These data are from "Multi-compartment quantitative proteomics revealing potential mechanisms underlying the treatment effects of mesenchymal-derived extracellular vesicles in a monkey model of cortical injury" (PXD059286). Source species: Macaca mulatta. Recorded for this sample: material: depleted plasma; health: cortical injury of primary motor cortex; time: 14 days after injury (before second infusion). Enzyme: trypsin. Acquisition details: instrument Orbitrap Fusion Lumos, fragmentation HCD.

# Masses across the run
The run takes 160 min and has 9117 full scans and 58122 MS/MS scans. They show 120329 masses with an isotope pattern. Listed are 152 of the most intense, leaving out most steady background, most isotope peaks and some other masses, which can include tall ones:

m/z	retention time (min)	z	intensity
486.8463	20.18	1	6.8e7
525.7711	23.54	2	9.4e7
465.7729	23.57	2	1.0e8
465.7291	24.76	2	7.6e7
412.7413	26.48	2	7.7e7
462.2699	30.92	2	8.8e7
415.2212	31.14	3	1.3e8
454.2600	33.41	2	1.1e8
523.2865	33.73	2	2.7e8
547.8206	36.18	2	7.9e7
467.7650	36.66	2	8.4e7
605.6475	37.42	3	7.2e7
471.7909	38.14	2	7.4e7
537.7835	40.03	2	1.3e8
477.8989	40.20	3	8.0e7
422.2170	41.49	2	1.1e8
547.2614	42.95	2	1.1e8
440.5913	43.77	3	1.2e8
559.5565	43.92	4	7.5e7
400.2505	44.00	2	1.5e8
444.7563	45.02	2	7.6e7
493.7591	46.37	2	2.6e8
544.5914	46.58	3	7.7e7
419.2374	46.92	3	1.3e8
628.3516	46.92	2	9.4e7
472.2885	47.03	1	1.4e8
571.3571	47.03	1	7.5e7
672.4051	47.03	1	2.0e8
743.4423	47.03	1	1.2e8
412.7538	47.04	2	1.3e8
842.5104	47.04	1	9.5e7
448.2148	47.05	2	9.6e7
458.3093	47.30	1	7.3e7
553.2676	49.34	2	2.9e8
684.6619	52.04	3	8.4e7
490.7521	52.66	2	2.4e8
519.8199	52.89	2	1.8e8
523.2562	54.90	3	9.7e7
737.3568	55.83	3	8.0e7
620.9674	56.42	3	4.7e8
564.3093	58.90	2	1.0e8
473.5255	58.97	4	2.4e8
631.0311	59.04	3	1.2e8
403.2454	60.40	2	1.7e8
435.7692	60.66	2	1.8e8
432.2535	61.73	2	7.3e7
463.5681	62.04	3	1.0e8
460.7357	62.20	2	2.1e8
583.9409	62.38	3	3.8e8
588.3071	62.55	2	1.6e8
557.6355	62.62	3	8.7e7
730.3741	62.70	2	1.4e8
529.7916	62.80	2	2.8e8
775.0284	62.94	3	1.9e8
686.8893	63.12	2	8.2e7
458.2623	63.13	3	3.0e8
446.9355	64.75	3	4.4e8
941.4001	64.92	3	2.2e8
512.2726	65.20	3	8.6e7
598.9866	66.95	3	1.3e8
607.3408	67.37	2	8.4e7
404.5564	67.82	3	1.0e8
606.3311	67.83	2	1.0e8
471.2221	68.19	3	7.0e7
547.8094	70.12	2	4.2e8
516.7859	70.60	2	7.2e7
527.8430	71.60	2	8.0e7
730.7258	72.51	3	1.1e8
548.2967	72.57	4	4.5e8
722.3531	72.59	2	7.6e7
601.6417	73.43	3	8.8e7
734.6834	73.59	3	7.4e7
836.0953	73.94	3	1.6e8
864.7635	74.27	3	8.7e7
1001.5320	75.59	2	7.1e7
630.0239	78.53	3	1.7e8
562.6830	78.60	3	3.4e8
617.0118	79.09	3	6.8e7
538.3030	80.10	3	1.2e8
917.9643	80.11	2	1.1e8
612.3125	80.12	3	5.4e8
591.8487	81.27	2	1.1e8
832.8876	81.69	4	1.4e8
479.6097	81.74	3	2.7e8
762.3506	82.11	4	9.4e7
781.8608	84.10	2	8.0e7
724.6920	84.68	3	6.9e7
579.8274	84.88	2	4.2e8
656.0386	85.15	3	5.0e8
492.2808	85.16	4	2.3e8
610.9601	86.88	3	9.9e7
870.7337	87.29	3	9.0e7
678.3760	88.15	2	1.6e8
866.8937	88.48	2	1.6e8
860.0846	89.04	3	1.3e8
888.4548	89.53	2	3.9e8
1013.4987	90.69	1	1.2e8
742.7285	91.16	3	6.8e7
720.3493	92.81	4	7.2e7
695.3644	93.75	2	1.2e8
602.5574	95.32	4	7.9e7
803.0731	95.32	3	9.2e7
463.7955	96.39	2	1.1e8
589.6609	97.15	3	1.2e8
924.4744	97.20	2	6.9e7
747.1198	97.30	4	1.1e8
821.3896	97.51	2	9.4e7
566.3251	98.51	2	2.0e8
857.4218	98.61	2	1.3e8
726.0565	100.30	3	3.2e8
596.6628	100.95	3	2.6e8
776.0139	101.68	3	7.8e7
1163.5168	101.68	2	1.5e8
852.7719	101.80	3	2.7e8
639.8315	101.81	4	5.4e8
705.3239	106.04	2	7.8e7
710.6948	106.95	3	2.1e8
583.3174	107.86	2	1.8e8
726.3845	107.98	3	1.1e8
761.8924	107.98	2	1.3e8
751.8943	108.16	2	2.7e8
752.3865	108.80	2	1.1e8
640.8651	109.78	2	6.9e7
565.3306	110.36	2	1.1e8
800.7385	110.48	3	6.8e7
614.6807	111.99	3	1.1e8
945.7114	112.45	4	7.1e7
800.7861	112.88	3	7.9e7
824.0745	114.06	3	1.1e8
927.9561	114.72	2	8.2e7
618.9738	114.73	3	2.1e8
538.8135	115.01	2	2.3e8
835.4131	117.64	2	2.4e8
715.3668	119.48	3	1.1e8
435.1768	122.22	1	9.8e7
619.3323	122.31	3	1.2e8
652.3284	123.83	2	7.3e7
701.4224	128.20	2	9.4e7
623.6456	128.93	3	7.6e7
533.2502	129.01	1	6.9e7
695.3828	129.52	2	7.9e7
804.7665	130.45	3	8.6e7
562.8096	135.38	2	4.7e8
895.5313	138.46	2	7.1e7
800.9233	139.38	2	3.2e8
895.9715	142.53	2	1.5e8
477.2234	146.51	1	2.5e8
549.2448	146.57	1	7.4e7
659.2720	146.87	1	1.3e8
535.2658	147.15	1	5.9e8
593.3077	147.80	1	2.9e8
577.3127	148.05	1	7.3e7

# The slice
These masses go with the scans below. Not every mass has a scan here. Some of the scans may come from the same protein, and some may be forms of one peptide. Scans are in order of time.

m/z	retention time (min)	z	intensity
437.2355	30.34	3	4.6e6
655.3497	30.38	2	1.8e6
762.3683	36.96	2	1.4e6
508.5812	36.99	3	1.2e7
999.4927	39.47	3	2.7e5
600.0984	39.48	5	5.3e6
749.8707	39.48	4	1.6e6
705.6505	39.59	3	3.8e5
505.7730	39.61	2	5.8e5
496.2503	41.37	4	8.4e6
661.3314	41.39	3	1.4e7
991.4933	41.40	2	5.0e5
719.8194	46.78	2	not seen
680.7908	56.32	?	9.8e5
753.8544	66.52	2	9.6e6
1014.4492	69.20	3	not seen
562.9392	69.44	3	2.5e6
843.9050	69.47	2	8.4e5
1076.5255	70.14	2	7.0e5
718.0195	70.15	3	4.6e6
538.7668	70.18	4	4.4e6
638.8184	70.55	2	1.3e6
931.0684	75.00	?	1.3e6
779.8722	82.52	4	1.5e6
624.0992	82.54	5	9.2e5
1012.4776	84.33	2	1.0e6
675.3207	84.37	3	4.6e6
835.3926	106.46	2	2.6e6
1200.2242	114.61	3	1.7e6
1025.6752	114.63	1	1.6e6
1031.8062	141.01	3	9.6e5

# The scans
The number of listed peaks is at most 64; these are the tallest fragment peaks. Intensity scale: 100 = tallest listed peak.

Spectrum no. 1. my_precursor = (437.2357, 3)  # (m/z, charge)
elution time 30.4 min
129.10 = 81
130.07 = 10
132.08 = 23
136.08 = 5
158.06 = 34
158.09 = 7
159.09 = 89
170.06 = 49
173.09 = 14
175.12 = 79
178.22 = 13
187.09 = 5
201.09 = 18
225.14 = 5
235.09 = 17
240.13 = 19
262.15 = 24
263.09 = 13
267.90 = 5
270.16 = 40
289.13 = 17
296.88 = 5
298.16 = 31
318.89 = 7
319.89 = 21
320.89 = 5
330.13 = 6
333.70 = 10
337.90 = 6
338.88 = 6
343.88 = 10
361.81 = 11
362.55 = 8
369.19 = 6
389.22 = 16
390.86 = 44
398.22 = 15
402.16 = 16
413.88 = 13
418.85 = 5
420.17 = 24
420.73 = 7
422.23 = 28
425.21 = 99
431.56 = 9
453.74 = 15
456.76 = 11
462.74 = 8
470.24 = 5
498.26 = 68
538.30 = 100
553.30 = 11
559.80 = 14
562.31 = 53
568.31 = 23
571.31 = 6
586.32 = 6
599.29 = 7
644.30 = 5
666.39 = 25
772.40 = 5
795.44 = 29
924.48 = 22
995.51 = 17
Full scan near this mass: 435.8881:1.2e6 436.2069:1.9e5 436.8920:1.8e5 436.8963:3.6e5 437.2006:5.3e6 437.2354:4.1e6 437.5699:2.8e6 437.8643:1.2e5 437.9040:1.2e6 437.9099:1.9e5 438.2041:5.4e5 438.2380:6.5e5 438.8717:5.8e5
Explained peaks: y1 +R at 175.12, y2 +S at 262.15, y3 +Y at 425.21, y4 +L at 538.30, y5 +K at 666.39, y5++ at 333.70, y6 +E at 795.44, y6++ at 398.22, y7 +E at 924.48, y7++ at 462.74, y8 +A at 995.51, y8++ at 498.26, y9++ +K at 562.31, b2++ +WK at 158.09, b5 +AEE at 644.30, b6 +K at 772.40, y6-H2O++ at 389.22, y7-H2O++ at 453.74, y9-H2O++ at 553.30, b2-NH3 at 298.16, b3-NH3 at 369.19, precursor-NH3+++ at 431.56, int. AE-CO at 173.09, int. AE at 201.09, int. AEE at 330.13, immonium Y at 136.08, immonium W at 159.09
Best match: WKAEEKLYSR, probability 99%
Protein: Complement factor H (CFH, H9H3P6)

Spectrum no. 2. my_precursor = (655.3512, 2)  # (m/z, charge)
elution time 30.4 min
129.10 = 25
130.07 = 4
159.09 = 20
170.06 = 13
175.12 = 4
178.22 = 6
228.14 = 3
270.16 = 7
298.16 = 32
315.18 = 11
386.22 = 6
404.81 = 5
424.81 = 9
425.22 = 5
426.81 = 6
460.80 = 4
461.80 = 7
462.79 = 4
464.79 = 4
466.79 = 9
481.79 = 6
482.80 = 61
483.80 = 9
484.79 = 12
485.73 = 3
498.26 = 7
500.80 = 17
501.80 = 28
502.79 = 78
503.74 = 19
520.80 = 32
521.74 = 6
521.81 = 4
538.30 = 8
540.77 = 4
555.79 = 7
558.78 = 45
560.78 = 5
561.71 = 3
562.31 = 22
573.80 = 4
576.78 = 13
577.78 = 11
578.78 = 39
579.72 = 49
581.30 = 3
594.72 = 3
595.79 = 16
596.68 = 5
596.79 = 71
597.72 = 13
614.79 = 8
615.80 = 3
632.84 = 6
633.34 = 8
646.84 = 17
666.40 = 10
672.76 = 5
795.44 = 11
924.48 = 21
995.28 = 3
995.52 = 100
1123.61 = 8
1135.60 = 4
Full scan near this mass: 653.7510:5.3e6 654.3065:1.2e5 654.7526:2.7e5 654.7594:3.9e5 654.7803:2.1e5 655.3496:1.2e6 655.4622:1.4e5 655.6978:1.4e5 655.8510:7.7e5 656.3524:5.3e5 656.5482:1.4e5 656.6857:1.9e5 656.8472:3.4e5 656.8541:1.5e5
The same neutral mass as scan 1, in a different charge state and at about the same time. Shared peaks include that scan's y3, y4, y5, y6, y7, y8, y8++ and y9++.
Explained peaks: y1 +R at 175.12, y3 +YS at 425.22, y4 +L at 538.30, y5 +K at 666.40, y6 +E at 795.44, y7 +E at 924.48, y8 +A at 995.52, y8++ at 498.26, y9 +K at 1123.61, y9++ at 562.31, b2 +WK at 315.18, b3 +A at 386.22, b2-NH3 at 298.16, precursor-NH3++ at 646.84, immonium W at 159.09
Best match: WKAEEKLYSR, probability 99%
Protein: Complement factor H (CFH, H9H3P6)

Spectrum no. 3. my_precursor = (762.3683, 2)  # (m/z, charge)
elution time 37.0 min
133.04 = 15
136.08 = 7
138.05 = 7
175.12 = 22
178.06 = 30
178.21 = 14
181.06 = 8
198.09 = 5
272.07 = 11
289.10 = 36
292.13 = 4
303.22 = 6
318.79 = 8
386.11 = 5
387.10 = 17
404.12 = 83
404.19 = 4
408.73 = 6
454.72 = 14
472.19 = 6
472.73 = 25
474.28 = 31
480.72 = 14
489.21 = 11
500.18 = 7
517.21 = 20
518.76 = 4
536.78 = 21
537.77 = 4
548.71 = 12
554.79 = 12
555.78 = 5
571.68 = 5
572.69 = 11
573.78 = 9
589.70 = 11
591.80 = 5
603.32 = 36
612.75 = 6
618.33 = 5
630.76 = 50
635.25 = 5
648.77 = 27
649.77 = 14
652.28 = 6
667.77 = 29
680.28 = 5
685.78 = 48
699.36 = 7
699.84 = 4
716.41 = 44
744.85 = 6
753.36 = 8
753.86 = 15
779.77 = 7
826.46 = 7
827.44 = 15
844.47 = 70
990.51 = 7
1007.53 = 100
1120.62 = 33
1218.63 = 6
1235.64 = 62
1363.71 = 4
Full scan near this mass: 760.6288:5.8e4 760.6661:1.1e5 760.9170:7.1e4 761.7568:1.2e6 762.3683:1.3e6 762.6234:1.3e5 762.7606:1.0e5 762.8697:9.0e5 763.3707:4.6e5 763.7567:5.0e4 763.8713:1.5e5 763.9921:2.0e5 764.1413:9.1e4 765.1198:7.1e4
Explained peaks: y1 +R at 175.12, y2 +K at 303.22, y4 +GN at 474.28, y5 +E at 603.32, y6 +L at 716.41, y7 +Q at 844.47, y8 +Y at 1007.53, y9 +L at 1120.62, y10 +D at 1235.64, y10++ at 618.33, y11 +Q at 1363.71, b2 +C[+57.0215]Q at 289.10, b3 +D at 404.12, b4 +L at 517.21, b5 +Y at 680.28, y7-H2O at 826.46, y7-NH3 at 827.44, y8-NH3 at 990.51, y10-NH3 at 1218.63, b2-NH3 at 272.07, b3-H2O at 386.11, b3-NH3 at 387.10, b4-NH3 at 500.18, a1 at 133.04, a4 at 489.21, a5 at 652.28, precursor-H2O++ at 753.36, precursor-NH3++ at 753.86, int. YQ at 292.13, immonium Y at 136.08
Best match: C[+57.0215]QDLYQLEGNKR, probability 99%
Protein: Complement factor H (CFH, H9H3P6)

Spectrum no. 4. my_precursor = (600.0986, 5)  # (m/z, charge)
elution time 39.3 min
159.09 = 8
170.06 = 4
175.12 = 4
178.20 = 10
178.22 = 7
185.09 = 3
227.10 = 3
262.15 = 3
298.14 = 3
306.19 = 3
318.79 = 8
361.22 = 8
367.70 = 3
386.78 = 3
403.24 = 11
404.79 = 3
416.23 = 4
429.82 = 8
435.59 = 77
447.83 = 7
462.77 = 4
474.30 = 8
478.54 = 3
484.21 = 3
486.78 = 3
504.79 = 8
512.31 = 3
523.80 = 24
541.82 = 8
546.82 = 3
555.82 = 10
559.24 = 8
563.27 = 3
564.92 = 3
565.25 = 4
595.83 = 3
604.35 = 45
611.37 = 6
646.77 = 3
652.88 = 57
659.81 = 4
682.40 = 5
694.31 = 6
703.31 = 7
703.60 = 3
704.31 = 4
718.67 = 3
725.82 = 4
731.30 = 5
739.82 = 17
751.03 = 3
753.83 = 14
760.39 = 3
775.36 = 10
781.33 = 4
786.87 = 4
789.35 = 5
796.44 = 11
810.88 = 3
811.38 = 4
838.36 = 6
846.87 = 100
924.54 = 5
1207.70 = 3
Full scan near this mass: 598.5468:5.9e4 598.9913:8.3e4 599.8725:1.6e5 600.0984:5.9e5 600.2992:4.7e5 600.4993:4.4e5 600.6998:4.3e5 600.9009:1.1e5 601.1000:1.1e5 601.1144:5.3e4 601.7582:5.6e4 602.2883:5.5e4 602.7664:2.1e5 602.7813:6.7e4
Explained peaks: y1 +R at 175.12, y2 +S at 262.15, y3 +V at 361.22, y4 +I at 474.30, y5 +H at 611.37, y5++ at 306.19, y6 +A at 682.40, y7 +N at 796.44, y8 +K at 924.54, y8++ at 462.77, y9++ +V at 512.31, y10++ +S at 555.82, y11 +P at 1207.70, y11++ at 604.35, y11+++ at 403.24, y12++ +P at 652.88, y12+++ at 435.59, b11++ at 659.81, b12++ +C[+57.0215] at 739.82, b13++ +V at 789.35, b14++ +D at 846.87, b14+++ at 564.92, y10-H2O++ at 546.82, y11-NH3++ at 595.83, b12-NH3++ at 731.30, b14-NH3++ at 838.36, int. PS at 185.09, immonium W at 159.09, b14+++ M+1 at 565.25
Best match: WTGRPTC[+57.0215]RDTSC[+57.0215]VDPPSVKNAHIVSR, probability 99%
Protein: Complement factor H (CFH, H9H3P6)

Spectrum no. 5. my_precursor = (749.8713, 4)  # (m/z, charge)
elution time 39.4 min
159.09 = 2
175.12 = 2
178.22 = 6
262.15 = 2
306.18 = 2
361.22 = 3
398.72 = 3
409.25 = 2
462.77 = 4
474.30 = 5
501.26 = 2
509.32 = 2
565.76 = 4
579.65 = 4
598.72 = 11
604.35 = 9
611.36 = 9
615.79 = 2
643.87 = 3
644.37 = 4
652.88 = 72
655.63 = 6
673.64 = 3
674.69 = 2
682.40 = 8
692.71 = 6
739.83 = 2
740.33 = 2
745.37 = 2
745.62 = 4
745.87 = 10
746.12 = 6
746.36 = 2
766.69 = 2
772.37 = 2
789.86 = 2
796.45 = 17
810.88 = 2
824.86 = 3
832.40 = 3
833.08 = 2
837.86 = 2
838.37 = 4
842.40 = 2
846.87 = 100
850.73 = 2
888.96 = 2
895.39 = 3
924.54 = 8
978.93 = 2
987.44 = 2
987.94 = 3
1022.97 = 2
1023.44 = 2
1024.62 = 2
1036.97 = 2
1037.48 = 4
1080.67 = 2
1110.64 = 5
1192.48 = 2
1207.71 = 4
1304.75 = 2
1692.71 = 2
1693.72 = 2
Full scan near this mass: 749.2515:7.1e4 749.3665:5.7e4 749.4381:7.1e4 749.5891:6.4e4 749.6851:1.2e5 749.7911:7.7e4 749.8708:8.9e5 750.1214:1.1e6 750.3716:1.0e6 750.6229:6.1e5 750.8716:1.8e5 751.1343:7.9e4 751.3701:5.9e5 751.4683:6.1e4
Same neutral mass as scan 4, in a different charge state and at about the same time. Shared peaks include that scan's y5++, y6, y7, y8, y8++, y11, y11++ and y12++.
Explained peaks: y1 +R at 175.12, y2 +S at 262.15, y3 +V at 361.22, y4 +I at 474.30, y5 +H at 611.36, y5++ at 306.18, y6 +A at 682.40, y7 +N at 796.45, y7++ at 398.72, y8 +K at 924.54, y8++ at 462.77, y10 +SV at 1110.64, y11 +P at 1207.71, y11++ at 604.35, y12 +P at 1304.75, y12++ at 652.88, b4 at 501.26, b9++ at 565.76, b12++ +TSC[+57.0215] at 739.83, b14 +VD at 1692.71, b14++ at 846.87, b15++ +P at 895.39, b17++ +PS at 987.44, b18++ +V at 1036.97, b20+++ +KN at 772.37, y12-H2O++ at 643.87, y12-NH3++ at 644.37, b14-H2O++ at 837.86, b17-NH3++ at 978.93, precursor-H2O++++ at 745.37, precursor-NH3++++ at 745.62, immonium W at 159.09, b12++ M+1 at 740.33, precursor-NH3++++ M+1 at 745.87, precursor-NH3++++ M+2 at 746.12, b14-H2O++ M+1 at 838.37, b17++ M+1 at 987.94, b18++ M+1 at 1037.48, b14 M+1 at 1693.72
Best match: WTGRPTC[+57.0215]RDTSC[+57.0215]VDPPSVKNAHIVSR, probability 99%
Protein: Complement factor H (CFH, H9H3P6)

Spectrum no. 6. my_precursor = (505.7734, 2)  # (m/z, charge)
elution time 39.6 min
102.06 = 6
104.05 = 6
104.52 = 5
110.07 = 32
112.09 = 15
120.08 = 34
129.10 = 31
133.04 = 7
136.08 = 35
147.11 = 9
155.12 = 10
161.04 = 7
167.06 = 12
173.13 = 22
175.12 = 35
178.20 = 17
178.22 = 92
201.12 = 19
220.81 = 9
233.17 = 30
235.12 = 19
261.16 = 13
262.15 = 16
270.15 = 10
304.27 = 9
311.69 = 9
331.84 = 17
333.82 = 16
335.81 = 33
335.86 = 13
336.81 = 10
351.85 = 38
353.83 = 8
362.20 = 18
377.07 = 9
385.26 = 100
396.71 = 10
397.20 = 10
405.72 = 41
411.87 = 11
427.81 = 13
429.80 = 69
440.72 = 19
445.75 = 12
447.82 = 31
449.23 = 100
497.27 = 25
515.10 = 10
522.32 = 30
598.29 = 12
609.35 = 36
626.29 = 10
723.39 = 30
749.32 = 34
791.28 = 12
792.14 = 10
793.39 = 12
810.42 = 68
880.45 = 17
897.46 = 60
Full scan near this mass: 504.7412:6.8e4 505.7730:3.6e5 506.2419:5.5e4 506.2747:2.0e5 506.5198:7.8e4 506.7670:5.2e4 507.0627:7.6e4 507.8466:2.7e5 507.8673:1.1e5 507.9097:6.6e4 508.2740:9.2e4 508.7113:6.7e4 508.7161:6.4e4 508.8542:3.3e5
Explained peaks: y1 +R at 175.12, y3 +PL at 385.26, y4 +H at 522.32, y5 +S at 609.35, y6 +N at 723.39, y6++ at 362.20, y7 +S at 810.42, y7++ at 405.72, y8 +S at 897.46, y8++ at 449.23, b2 +LS at 201.12, b6 at 626.29, y7-NH3 at 793.39, y7-H2O++ at 396.71, y7-NH3++ at 397.20, y8-NH3++ at 440.72, b3-H2O at 270.15, a2 at 173.13, a6 at 598.29, int. HP at 235.12, immonium H at 110.07, immonium R-NH3 at 112.09
Best match: LSSNSHPLR, probability 99%
Protein: Complement factor H (CFH, H9H3P6)

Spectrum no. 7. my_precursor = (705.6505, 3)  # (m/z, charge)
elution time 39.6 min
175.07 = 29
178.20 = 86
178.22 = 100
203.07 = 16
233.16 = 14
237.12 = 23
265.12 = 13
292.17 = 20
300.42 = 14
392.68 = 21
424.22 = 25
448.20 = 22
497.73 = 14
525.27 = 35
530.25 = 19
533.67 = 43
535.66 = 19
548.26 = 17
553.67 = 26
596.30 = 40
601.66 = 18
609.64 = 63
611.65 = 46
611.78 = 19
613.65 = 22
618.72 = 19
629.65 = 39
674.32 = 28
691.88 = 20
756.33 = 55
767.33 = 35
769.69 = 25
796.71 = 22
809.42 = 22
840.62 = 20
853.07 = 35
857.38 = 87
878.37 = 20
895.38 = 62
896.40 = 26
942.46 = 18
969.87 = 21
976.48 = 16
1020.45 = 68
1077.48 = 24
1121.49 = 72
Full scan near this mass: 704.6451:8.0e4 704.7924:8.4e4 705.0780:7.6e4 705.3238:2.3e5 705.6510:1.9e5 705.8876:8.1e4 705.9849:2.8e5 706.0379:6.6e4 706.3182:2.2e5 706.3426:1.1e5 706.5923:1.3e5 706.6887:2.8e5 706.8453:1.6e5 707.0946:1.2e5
Explained peaks: y3 +NYK at 424.22, y4 +T at 525.27, y5 +A at 596.30, y6 +C[+57.0215] at 756.33, y7 +T at 857.38, y8 +Y at 1020.45, y9 +T at 1121.49, b2 +DS at 203.07, b7 at 767.33, b8 +Q at 895.38, b8++ at 448.20, b9++ +V at 497.73, b10++ +T at 548.26, y2-H2O at 292.17, b10-H2O at 1077.48, a2 at 175.07, int. TY-CO at 237.12, int. TY at 265.12
Best match: DSYKSGEQVTYTC[+57.0215]ATNYK, probability 99%
Protein: Complement factor H (CFH, H9H3P6)

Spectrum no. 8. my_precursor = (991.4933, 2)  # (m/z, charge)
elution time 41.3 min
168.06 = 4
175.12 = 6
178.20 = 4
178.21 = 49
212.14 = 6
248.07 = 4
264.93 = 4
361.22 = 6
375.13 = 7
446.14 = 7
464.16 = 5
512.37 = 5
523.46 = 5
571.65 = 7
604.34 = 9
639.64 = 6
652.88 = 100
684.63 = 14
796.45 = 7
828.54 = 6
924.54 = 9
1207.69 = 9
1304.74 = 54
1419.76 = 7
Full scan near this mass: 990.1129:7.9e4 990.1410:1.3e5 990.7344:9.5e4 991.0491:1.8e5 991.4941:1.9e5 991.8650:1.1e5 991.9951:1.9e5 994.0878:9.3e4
Compared with scan 5, the neutral mass is about 1014.48 Da lighter. Recurring here: that scan's y1, y3, y7, y8, y11, y11++, y12 and y12++.
Explained peaks: y1 +R at 175.12, y3 +VS at 361.22, y7 at 796.45, y8 +K at 924.54, y11 +PSV at 1207.69, y11++ at 604.34, y12 +P at 1304.74, y12++ at 652.88, y13 +D at 1419.76, b4-H2O at 446.14, int. SC[+57.0215] at 248.07, int. C[+57.0215]VD at 375.13
Best match: DTSC[+57.0215]VDPPSVKNAHIVSR, probability 90%
Protein: Complement factor H (CFH, H9H3P6)

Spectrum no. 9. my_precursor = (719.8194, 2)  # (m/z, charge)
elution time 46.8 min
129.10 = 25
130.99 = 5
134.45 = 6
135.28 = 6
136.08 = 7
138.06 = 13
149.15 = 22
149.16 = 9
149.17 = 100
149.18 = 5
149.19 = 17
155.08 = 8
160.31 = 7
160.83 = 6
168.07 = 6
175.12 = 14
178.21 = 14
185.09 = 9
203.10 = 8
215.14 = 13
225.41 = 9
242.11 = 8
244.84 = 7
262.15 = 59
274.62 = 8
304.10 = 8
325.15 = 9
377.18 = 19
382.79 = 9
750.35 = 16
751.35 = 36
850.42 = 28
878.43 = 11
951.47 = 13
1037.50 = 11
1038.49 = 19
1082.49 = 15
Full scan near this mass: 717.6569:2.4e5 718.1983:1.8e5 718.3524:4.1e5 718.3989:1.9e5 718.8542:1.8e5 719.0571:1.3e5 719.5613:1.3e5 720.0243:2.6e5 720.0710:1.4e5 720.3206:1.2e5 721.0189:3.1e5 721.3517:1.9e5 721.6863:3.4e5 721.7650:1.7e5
Explained peaks: y1 +R at 175.12, y2 +S at 262.15, y3 +N[+0.9840] at 377.18, y6 +TC[+57.0215]I at 751.35, y7 +V at 850.42, y8 +T at 951.47, y9 +S at 1038.49, b3 +MDG at 304.10, int. GPS at 242.11
Best match: MDGPSTVTC[+57.0215]IN[+0.9840]SR, probability 99%
Protein: Complement factor H (CFH, H9H3P6)

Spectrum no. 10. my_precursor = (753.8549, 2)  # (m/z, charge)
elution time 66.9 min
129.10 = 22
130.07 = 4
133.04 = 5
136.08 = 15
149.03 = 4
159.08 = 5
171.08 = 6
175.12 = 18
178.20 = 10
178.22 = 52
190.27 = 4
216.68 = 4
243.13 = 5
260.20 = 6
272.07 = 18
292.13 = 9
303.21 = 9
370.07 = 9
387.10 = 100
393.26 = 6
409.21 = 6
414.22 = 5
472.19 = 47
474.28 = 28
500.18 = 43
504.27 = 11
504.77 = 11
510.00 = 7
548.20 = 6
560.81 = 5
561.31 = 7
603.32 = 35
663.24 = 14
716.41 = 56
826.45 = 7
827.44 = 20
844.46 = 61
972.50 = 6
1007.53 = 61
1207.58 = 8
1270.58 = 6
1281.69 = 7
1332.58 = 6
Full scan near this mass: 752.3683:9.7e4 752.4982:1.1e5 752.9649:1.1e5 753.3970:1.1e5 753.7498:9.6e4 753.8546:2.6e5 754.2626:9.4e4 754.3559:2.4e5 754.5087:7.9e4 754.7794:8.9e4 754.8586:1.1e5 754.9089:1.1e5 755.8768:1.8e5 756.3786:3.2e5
Relative to scan 3, this peptide measures about 17.03 Da lighter. Recurring here: that scan's y1, y2, y4, y5, y6, y7 and y8. Shifted by that mass: scan 3's b2 to 272.07, b3 to 387.10, b4 to 500.18, b5 to 663.24.
Explained peaks: y1 +R at 175.12, y2 +K at 303.21, y4 +GN at 474.28, y5 +E at 603.32, y6 +L at 716.41, y7 +Q at 844.46, y8 +Y at 1007.53, y8++ at 504.27, y9++ +L at 560.81, b2 +C[+57.0215]Q[-17.0265] at 272.07, b3 +D at 387.10, b4 +L at 500.18, b5 +Y at 663.24, b11 at 1332.58, y7-H2O at 826.45, y7-NH3 at 827.44, y7-NH3++ at 414.22, b3-NH3 at 370.07, a1 at 133.04, a4 at 472.19, int. YQ at 292.13, immonium Y at 136.08, y8++ M+1 at 504.77, y9++ M+1 at 561.31
Best match: C[+57.0215]Q[-17.0265]DLYQLEGNKR, probability 75%
Protein: Complement factor H (CFH, H9H3P6), if the peptide is right

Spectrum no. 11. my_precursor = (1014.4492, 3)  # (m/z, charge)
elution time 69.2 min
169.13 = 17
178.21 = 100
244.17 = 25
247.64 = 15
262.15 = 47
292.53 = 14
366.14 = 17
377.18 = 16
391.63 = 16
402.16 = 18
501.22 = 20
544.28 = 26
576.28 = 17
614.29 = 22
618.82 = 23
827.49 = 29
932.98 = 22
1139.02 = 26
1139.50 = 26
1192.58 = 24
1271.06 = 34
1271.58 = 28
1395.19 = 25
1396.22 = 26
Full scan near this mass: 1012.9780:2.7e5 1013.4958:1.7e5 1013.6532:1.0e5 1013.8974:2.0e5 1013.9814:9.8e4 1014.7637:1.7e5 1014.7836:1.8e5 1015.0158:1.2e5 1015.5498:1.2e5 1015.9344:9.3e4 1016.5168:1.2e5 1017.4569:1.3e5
Explained peaks: y2 +SR at 262.15, y3 +N[+0.9840] at 377.18, y11 at 1192.58, y20++ at 1139.02, y22++ +TY at 1271.06, b4 at 402.16, b5 +V at 501.22
Best match: SGEQVTYTC[+57.0215]ATNYKMDGPSTVTC[+57.0215]IN[+0.9840]SR, probability 60%
Protein: Complement factor H (CFH, H9H3P6), if the peptide is right

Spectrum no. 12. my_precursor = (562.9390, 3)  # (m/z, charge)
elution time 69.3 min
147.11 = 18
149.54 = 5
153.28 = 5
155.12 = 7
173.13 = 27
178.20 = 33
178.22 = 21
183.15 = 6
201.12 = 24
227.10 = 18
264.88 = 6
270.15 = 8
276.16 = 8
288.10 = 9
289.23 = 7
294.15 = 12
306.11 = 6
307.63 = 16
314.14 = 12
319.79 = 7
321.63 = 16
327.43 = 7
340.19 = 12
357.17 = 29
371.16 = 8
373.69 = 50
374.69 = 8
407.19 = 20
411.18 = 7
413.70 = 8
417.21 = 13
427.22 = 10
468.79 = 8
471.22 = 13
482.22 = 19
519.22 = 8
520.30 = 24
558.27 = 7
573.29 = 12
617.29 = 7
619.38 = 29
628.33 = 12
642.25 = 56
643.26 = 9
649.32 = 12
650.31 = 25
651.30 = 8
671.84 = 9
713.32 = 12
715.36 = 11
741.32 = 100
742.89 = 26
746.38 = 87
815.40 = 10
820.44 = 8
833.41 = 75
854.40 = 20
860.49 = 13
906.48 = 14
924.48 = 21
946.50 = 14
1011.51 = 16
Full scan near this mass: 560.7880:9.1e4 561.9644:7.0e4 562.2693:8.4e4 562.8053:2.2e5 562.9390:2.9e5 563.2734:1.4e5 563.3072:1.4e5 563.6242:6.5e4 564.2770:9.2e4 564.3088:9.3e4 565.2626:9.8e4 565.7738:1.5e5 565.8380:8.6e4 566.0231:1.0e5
Explained peaks: y1 +K at 147.11, y2 +E at 276.16, y3 +M at 407.19, y5 +EI at 649.32, y6 +P at 746.38, y6++ at 373.69, y7 +S at 833.41, y7++ at 417.21, y8 +I at 946.50, b3 +C[+57.0215]LH at 411.18, b4 +A at 482.22, b5 +C[+57.0215] at 642.25, b5++ at 321.63, b6 +V at 741.32, b6++ at 371.16, b7 +I at 854.40, b8++ +S at 471.22, y7-H2O at 815.40, a6 at 713.32, int. IS-CO at 173.13, int. IS at 201.12, int. PE at 227.10, int. SPE at 314.14, int. PEI at 340.19, int. ISPE at 427.22
Best match: C[+57.0215]LHAC[+57.0215]VISPEIMEK, probability 99%
Protein: Complement factor H (CFH, H9H3P6)

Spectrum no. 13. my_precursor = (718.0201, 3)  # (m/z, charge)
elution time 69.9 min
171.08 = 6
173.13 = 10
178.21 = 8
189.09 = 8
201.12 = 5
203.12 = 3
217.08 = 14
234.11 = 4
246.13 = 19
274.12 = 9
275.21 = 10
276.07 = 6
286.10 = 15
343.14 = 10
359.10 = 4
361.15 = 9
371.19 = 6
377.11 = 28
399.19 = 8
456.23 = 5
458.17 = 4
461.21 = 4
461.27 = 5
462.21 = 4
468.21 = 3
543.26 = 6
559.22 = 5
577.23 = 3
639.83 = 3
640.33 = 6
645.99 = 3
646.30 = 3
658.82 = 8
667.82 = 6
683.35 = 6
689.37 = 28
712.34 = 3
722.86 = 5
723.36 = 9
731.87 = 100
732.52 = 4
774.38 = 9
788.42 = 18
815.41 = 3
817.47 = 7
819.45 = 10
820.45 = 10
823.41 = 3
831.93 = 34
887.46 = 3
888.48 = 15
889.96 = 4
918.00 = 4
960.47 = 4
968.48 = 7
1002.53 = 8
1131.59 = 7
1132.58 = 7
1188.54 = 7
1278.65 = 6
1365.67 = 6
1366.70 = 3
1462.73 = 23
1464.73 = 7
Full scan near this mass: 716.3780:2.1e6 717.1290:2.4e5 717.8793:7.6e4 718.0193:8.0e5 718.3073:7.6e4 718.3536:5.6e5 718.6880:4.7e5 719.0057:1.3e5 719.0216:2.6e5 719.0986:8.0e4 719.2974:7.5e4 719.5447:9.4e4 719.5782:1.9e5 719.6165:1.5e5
Explained peaks: y2 +KK at 275.21, y4 +GE at 461.27, y6 +PM at 689.37, y7 +K at 817.47, y9 +NA at 1002.53, y10 +E at 1131.59, y11 +F at 1278.65, y11++ at 639.83, y12 +S at 1365.67, y12++ at 683.35, y13 +P at 1462.73, y13++ at 731.87, y14++ +L at 788.42, y15++ +S at 831.93, y17++ +C[+57.0215]L at 968.48, b2 +TD at 217.08, b3 +C[+57.0215] at 377.11, b5 +LS at 577.23, y13-H2O++ at 722.86, y13-NH3++ at 723.36, y15-NH3++ at 823.41, b3-H2O at 359.10, b5-H2O at 559.22, a2 at 189.09, precursor-NH3+++ at 712.34, int. LS-CO at 173.13, int. LS at 201.12, int. C[+57.0215]L-CO at 246.13, int. C[+57.0215]L at 274.12, int. DC[+57.0215] at 276.07, int. C[+57.0215]LS-H2O at 343.14, int. C[+57.0215]LS at 361.15, int. PMGEK at 543.26
Best match: TDC[+57.0215]LSLPSFENAKPMGEKK, probability 99%
Protein: Complement factor H (CFH, H9H3P6)

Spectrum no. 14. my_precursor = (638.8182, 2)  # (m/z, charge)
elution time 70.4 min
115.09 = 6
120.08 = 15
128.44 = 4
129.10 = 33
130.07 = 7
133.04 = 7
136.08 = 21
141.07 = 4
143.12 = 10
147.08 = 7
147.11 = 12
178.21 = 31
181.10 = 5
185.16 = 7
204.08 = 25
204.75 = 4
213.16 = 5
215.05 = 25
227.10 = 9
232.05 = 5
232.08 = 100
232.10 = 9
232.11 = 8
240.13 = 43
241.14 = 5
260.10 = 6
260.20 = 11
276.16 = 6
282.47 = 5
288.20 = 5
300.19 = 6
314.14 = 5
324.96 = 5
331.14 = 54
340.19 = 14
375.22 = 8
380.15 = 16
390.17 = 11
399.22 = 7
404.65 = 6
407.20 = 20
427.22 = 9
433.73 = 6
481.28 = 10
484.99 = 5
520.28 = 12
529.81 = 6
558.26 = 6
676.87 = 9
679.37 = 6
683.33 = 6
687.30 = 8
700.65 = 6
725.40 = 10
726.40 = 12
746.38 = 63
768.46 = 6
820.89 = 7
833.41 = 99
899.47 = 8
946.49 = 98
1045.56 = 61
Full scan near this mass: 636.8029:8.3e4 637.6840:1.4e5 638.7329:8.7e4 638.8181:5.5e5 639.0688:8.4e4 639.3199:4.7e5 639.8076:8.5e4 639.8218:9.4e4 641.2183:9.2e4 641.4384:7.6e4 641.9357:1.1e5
Relative to scan 12, this peptide measures about 410.17 Da lighter. The peaks in common include scan 12's y1, y2, y3, y6, y7 and y8. Shifted by that mass: scan 12's b5 to 232.08 (b2 here), b6 to 331.14 (b3 here).
Explained peaks: y1 +K at 147.11, y2 +E at 276.16, y3 +M at 407.20, y4 +I at 520.28, y6 +PE at 746.38, y7 +S at 833.41, y8 +I at 946.49, y9 +V at 1045.56, b2 +AC[+57.0215] at 232.08, b3 +V at 331.14, y1-H2O at 129.10, y3-NH3 at 390.17, a2 at 204.08, int. VI-CO at 185.16, int. VI at 213.16, int. PE at 227.10, int. C[+57.0215]V-CO at 232.11, int. C[+57.0215]V at 260.10, int. VIS at 300.19, int. SPE at 314.14, int. PEI at 340.19, int. ISPE at 427.22, immonium C(cam) at 133.04
Best match: AC[+57.0215]VISPEIMEK, probability 99%
Protein: Complement factor H (CFH, H9H3P6)

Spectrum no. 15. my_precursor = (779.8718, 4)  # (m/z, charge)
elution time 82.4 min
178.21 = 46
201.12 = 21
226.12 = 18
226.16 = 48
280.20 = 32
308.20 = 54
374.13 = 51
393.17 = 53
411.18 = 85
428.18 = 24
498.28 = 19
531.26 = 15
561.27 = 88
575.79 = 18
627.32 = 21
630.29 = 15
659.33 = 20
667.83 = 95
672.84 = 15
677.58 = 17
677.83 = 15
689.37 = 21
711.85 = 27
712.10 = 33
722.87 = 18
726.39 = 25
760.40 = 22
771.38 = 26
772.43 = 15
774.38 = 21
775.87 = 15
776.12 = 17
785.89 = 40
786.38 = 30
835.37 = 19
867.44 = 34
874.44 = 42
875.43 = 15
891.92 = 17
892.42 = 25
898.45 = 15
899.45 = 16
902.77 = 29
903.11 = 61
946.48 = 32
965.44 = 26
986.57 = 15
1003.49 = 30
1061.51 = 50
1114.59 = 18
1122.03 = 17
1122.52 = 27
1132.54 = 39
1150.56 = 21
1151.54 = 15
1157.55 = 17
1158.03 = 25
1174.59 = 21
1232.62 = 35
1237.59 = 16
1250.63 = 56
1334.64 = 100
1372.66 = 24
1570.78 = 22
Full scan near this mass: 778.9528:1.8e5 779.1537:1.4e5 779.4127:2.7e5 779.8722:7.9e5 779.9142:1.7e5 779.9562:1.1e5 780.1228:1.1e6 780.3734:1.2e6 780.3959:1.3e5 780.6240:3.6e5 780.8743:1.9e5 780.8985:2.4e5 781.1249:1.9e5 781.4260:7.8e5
Explained peaks: y5 at 561.27, y6 +K at 689.37, y7 +A at 760.40, y8 +N at 874.44, y9 +E at 1003.49, y10 +F at 1150.56, y10++ at 575.79, y11 +S at 1237.59, y12 +P at 1334.64, y12++ at 667.83, y24+++ at 902.77, b3 +WSH at 411.18, b8 at 965.44, b14++ at 835.37, b15++ +L at 891.92, b19++ at 1122.03, y10-H2O at 1132.54, b3-H2O at 393.17, b15++ M+1 at 892.42, y24+++ M+1 at 903.11, b19++ M+1 at 1122.52
Best match: WSHPPSC[+57.0215]IKTDC[+57.0215]LSLPSFENAKPMGEK, probability 90%
Protein: Complement factor H (CFH, H9H3P6)

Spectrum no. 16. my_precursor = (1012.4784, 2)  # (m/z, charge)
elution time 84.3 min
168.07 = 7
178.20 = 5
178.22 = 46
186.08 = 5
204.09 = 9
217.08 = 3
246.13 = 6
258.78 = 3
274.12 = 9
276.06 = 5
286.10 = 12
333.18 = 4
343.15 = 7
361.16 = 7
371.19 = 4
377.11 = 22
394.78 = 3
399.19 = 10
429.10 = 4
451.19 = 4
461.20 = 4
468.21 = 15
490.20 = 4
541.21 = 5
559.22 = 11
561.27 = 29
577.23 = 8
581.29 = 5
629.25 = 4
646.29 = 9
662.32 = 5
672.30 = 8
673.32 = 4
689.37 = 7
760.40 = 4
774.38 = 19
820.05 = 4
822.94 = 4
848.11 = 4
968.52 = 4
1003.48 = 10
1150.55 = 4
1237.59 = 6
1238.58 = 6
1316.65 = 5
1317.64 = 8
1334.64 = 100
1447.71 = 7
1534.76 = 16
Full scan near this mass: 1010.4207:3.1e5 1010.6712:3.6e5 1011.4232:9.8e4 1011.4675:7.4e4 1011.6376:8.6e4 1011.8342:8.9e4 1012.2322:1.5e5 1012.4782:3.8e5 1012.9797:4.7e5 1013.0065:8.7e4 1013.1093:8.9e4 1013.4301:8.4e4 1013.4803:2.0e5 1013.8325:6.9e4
Against scan 13, the neutral mass is about 128.10 Da lighter. Shared peaks include scan 13's b2, b3 and b5. Moved by the same mass: scan 13's y4 to 333.18 (y3 here), y6 to 561.27 (y5 here), y7 to 689.37 (y6 here), y10 to 1003.48 (y9 here), y11 to 1150.55 (y10 here).
Explained peaks: y3 +GEK at 333.18, y5 +PM at 561.27, y6 +K at 689.37, y7 +A at 760.40, y9 +EN at 1003.48, y10 +F at 1150.55, y11 +S at 1237.59, y12 +P at 1334.64, y13 +L at 1447.71, y14 +S at 1534.76, b2 +TD at 217.08, b3 +C[+57.0215] at 377.11, b4 +L at 490.20, b5 +S at 577.23, b5-H2O at 559.22, b6-H2O at 672.30, int. C[+57.0215]L-CO at 246.13, int. C[+57.0215]L at 274.12, int. DC[+57.0215] at 276.06, int. C[+57.0215]LS-H2O at 343.15, int. C[+57.0215]LS at 361.16, int. PSFE at 461.20
Best match: TDC[+57.0215]LSLPSFENAKPMGEK, probability 99%
Protein: Complement factor H (CFH, H9H3P6)

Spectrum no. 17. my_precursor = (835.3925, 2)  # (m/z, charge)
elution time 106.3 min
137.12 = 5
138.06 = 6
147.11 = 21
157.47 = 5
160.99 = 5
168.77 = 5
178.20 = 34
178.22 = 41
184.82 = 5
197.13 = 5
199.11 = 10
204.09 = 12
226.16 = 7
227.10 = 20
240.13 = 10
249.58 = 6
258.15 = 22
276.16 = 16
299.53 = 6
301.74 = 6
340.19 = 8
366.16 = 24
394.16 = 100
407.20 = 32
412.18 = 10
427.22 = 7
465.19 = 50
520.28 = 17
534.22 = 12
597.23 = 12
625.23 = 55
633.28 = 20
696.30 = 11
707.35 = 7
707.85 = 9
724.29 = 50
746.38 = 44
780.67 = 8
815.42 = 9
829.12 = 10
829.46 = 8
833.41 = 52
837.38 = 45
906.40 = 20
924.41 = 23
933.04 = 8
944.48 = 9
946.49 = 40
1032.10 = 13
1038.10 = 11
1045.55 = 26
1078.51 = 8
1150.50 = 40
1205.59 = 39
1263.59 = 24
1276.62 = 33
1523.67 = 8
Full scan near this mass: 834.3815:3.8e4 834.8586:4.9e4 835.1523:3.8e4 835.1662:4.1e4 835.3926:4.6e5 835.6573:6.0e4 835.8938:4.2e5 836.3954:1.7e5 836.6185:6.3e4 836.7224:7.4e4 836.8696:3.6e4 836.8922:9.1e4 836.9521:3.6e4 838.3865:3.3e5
Against scan 12, the neutral mass is about 17.02 Da lighter. Recurring here: scan 12's y1, y2, y3, y6, y7 and y8. Shifted by that mass: scan 12's b3 to 394.16, b4 to 465.19, b5 to 625.23, b6 to 724.29, b7 to 837.38.
Explained peaks: y1 +K at 147.11, y2 +E at 276.16, y3 +M at 407.20, y4 +I at 520.28, y6 +PE at 746.38, y7 +S at 833.41, y8 +I at 946.49, y9 +V at 1045.55, y10 +C[+57.0215] at 1205.59, y11 +A at 1276.62, y12++ +H at 707.35, b3 +C[+39.9949]LH at 394.16, b4 +A at 465.19, b5 +C[+57.0215] at 625.23, b6 +V at 724.29, b7 +I at 837.38, b8 +S at 924.41, b10 +PE at 1150.50, b11 +I at 1263.59, b13 +ME at 1523.67, y2-H2O at 258.15, b8-H2O at 906.40, a3 at 366.16, a5 at 597.23, a6 at 696.30, int. PE-CO at 199.11, int. PE at 227.10, int. PEI at 340.19, int. ISPE at 427.22, y12++ M+1 at 707.85
Best match: C[+39.9949]LHAC[+57.0215]VISPEIMEK, probability 75%
Protein: Complement factor H (CFH, H9H3P6), if the peptide is right

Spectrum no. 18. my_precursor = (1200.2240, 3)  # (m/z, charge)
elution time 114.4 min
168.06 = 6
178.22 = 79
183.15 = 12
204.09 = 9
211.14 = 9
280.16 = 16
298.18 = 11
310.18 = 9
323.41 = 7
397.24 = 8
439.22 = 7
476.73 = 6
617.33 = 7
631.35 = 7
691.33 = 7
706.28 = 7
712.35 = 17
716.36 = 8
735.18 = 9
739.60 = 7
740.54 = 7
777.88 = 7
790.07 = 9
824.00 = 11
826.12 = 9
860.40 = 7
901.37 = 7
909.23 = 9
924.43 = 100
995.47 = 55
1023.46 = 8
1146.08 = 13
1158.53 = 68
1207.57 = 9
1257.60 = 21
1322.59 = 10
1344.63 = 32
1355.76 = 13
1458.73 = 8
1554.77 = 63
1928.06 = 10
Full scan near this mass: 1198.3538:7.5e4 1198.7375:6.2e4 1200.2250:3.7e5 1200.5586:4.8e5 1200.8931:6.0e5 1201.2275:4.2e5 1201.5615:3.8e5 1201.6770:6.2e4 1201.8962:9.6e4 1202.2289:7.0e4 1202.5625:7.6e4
Explained peaks: y2 +YK at 310.18, y3 +E at 439.22, y6 +SSV at 712.35, y8 +PD at 924.43, y9 +A at 995.47, y10 +Y at 1158.53, y11 +V at 1257.60, y12 +S at 1344.63, y14 +PL at 1554.77, y14++ at 777.88, b7 at 706.28, b12 at 1207.57, b13 +D at 1322.59, int. PI-CO at 183.15, int. PI at 211.14, int. PLS-H2O at 280.16, int. PLS at 298.18, int. PPPPID at 617.33
Best match: DSTGKC[+57.0215]GPPPPIDNGDTTSFPLSVYAPDSSVEYK, probability 90%
Protein: Complement factor H (CFH, H9H3P6)

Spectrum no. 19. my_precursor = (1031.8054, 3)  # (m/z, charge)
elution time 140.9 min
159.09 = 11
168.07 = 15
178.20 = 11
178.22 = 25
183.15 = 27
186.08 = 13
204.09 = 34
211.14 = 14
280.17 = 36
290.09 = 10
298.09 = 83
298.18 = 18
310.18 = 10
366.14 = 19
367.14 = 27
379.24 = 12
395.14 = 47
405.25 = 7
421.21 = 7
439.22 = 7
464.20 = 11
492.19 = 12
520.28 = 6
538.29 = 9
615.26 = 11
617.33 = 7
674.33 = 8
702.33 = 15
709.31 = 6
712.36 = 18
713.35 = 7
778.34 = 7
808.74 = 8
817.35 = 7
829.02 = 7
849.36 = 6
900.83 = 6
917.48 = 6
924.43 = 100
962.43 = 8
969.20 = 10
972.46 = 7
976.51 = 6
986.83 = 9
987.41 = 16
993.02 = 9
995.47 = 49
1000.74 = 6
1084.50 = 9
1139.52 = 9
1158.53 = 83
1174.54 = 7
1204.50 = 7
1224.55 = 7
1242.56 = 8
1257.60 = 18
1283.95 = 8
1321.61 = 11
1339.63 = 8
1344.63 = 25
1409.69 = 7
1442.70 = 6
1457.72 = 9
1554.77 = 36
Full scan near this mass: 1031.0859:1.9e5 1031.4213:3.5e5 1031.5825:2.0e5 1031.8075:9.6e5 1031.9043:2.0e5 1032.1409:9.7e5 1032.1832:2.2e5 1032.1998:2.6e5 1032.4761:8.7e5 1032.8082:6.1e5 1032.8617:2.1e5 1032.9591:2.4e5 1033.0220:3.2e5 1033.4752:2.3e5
Against scan 18, the neutral mass is about 505.26 Da lighter. Shared peaks include that scan's y3, y6, y8, y9, y10, y11, y12 and y14. Moved by the same mass: scan 18's b12 to 702.33 (b7 here), b13 to 817.35 (b8 here).
Explained peaks: y2 +YK at 310.18, y3 +E at 439.22, y4 +V at 538.29, y6 +SS at 712.36, y8 +PD at 924.43, y9 +A at 995.47, y10 +Y at 1158.53, y11 +V at 1257.60, y12 +S at 1344.63, y13 +L at 1457.72, y14 +P at 1554.77, b3 +C[+39.9949]GP at 298.09, b4 +P at 395.14, b5 +P at 492.19, b7 +PI at 702.33, b8 +D at 817.35, b12 at 1204.50, y3-H2O at 421.21, y4-H2O at 520.28, a4 at 367.14, a5 at 464.20, a7 at 674.33, int. PI-CO at 183.15, int. PI at 211.14, int. PLS-H2O at 280.17, int. PLS at 298.18, int. PPPI at 405.25, int. PDSSVE at 615.26, int. PPPPID at 617.33
Best match: C[+39.9949]GPPPPIDNGDTTSFPLSVYAPDSSVEYK, probability 70%
Protein: Complement factor H (CFH, H9H3P6), if the peptide is right

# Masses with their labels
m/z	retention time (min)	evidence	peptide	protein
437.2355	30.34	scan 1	WKAEEKLYSR	CFH
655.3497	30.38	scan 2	WKAEEKLYSR	CFH
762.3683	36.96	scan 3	C[+57.0215]QDLYQLEGNKR	CFH
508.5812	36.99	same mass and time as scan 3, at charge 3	C[+57.0215]QDLYQLEGNKR	CFH
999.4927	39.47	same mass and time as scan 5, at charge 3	WTGRPTC[+57.0215]RDTSC[+57.0215]VDPPSVKNAHIVSR	CFH
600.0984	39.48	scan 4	WTGRPTC[+57.0215]RDTSC[+57.0215]VDPPSVKNAHIVSR	CFH
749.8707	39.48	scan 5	WTGRPTC[+57.0215]RDTSC[+57.0215]VDPPSVKNAHIVSR	CFH
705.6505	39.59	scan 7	DSYKSGEQVTYTC[+57.0215]ATNYK	CFH
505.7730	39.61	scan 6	LSSNSHPLR	CFH
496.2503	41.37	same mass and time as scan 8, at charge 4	DTSC[+57.0215]VDPPSVKNAHIVSR	CFH
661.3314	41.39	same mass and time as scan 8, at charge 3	DTSC[+57.0215]VDPPSVKNAHIVSR	CFH
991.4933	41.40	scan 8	DTSC[+57.0215]VDPPSVKNAHIVSR	CFH
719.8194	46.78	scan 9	MDGPSTVTC[+57.0215]IN[+0.9840]SR	CFH
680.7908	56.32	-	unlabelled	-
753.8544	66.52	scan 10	C[+57.0215]Q[-17.0265]DLYQLEGNKR (uncertain)	CFH, if the peptide is right
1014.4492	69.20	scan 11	SGEQVTYTC[+57.0215]ATNYKMDGPSTVTC[+57.0215]IN[+0.9840]SR (uncertain)	CFH, if the peptide is right
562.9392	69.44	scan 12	C[+57.0215]LHAC[+57.0215]VISPEIMEK	CFH
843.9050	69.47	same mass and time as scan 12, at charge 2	C[+57.0215]LHAC[+57.0215]VISPEIMEK	CFH
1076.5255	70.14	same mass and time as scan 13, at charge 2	TDC[+57.0215]LSLPSFENAKPMGEKK	CFH
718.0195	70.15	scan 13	TDC[+57.0215]LSLPSFENAKPMGEKK	CFH
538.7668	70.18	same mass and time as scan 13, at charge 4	TDC[+57.0215]LSLPSFENAKPMGEKK	CFH
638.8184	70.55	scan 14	AC[+57.0215]VISPEIMEK	CFH
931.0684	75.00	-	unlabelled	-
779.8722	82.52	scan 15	WSHPPSC[+57.0215]IKTDC[+57.0215]LSLPSFENAKPMGEK	CFH
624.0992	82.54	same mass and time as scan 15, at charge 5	WSHPPSC[+57.0215]IKTDC[+57.0215]LSLPSFENAKPMGEK	CFH
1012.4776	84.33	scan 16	TDC[+57.0215]LSLPSFENAKPMGEK	CFH
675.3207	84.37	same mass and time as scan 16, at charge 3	TDC[+57.0215]LSLPSFENAKPMGEK	CFH
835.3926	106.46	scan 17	C[+39.9949]LHAC[+57.0215]VISPEIMEK (uncertain)	CFH, if the peptide is right
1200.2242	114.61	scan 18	DSTGKC[+57.0215]GPPPPIDNGDTTSFPLSVYAPDSSVEYK	CFH
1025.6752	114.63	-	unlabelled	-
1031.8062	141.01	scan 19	C[+39.9949]GPPPPIDNGDTTSFPLSVYAPDSSVEYK (uncertain)	CFH, if the peptide is right

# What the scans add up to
- Scans 1, 2, 3, 4, 5, 6, 7, 8, 9, 12, 13, 14, 15, 16 and 18: 13 peptides of Complement factor H (CFH, H9H3P6). These scans cover residues 978-1062, 1104-1149, 1163-1176, 1183-1192 and 1207-1215 of its 1235 residues. Scans 10, 11, 17 and 19 may belong here too.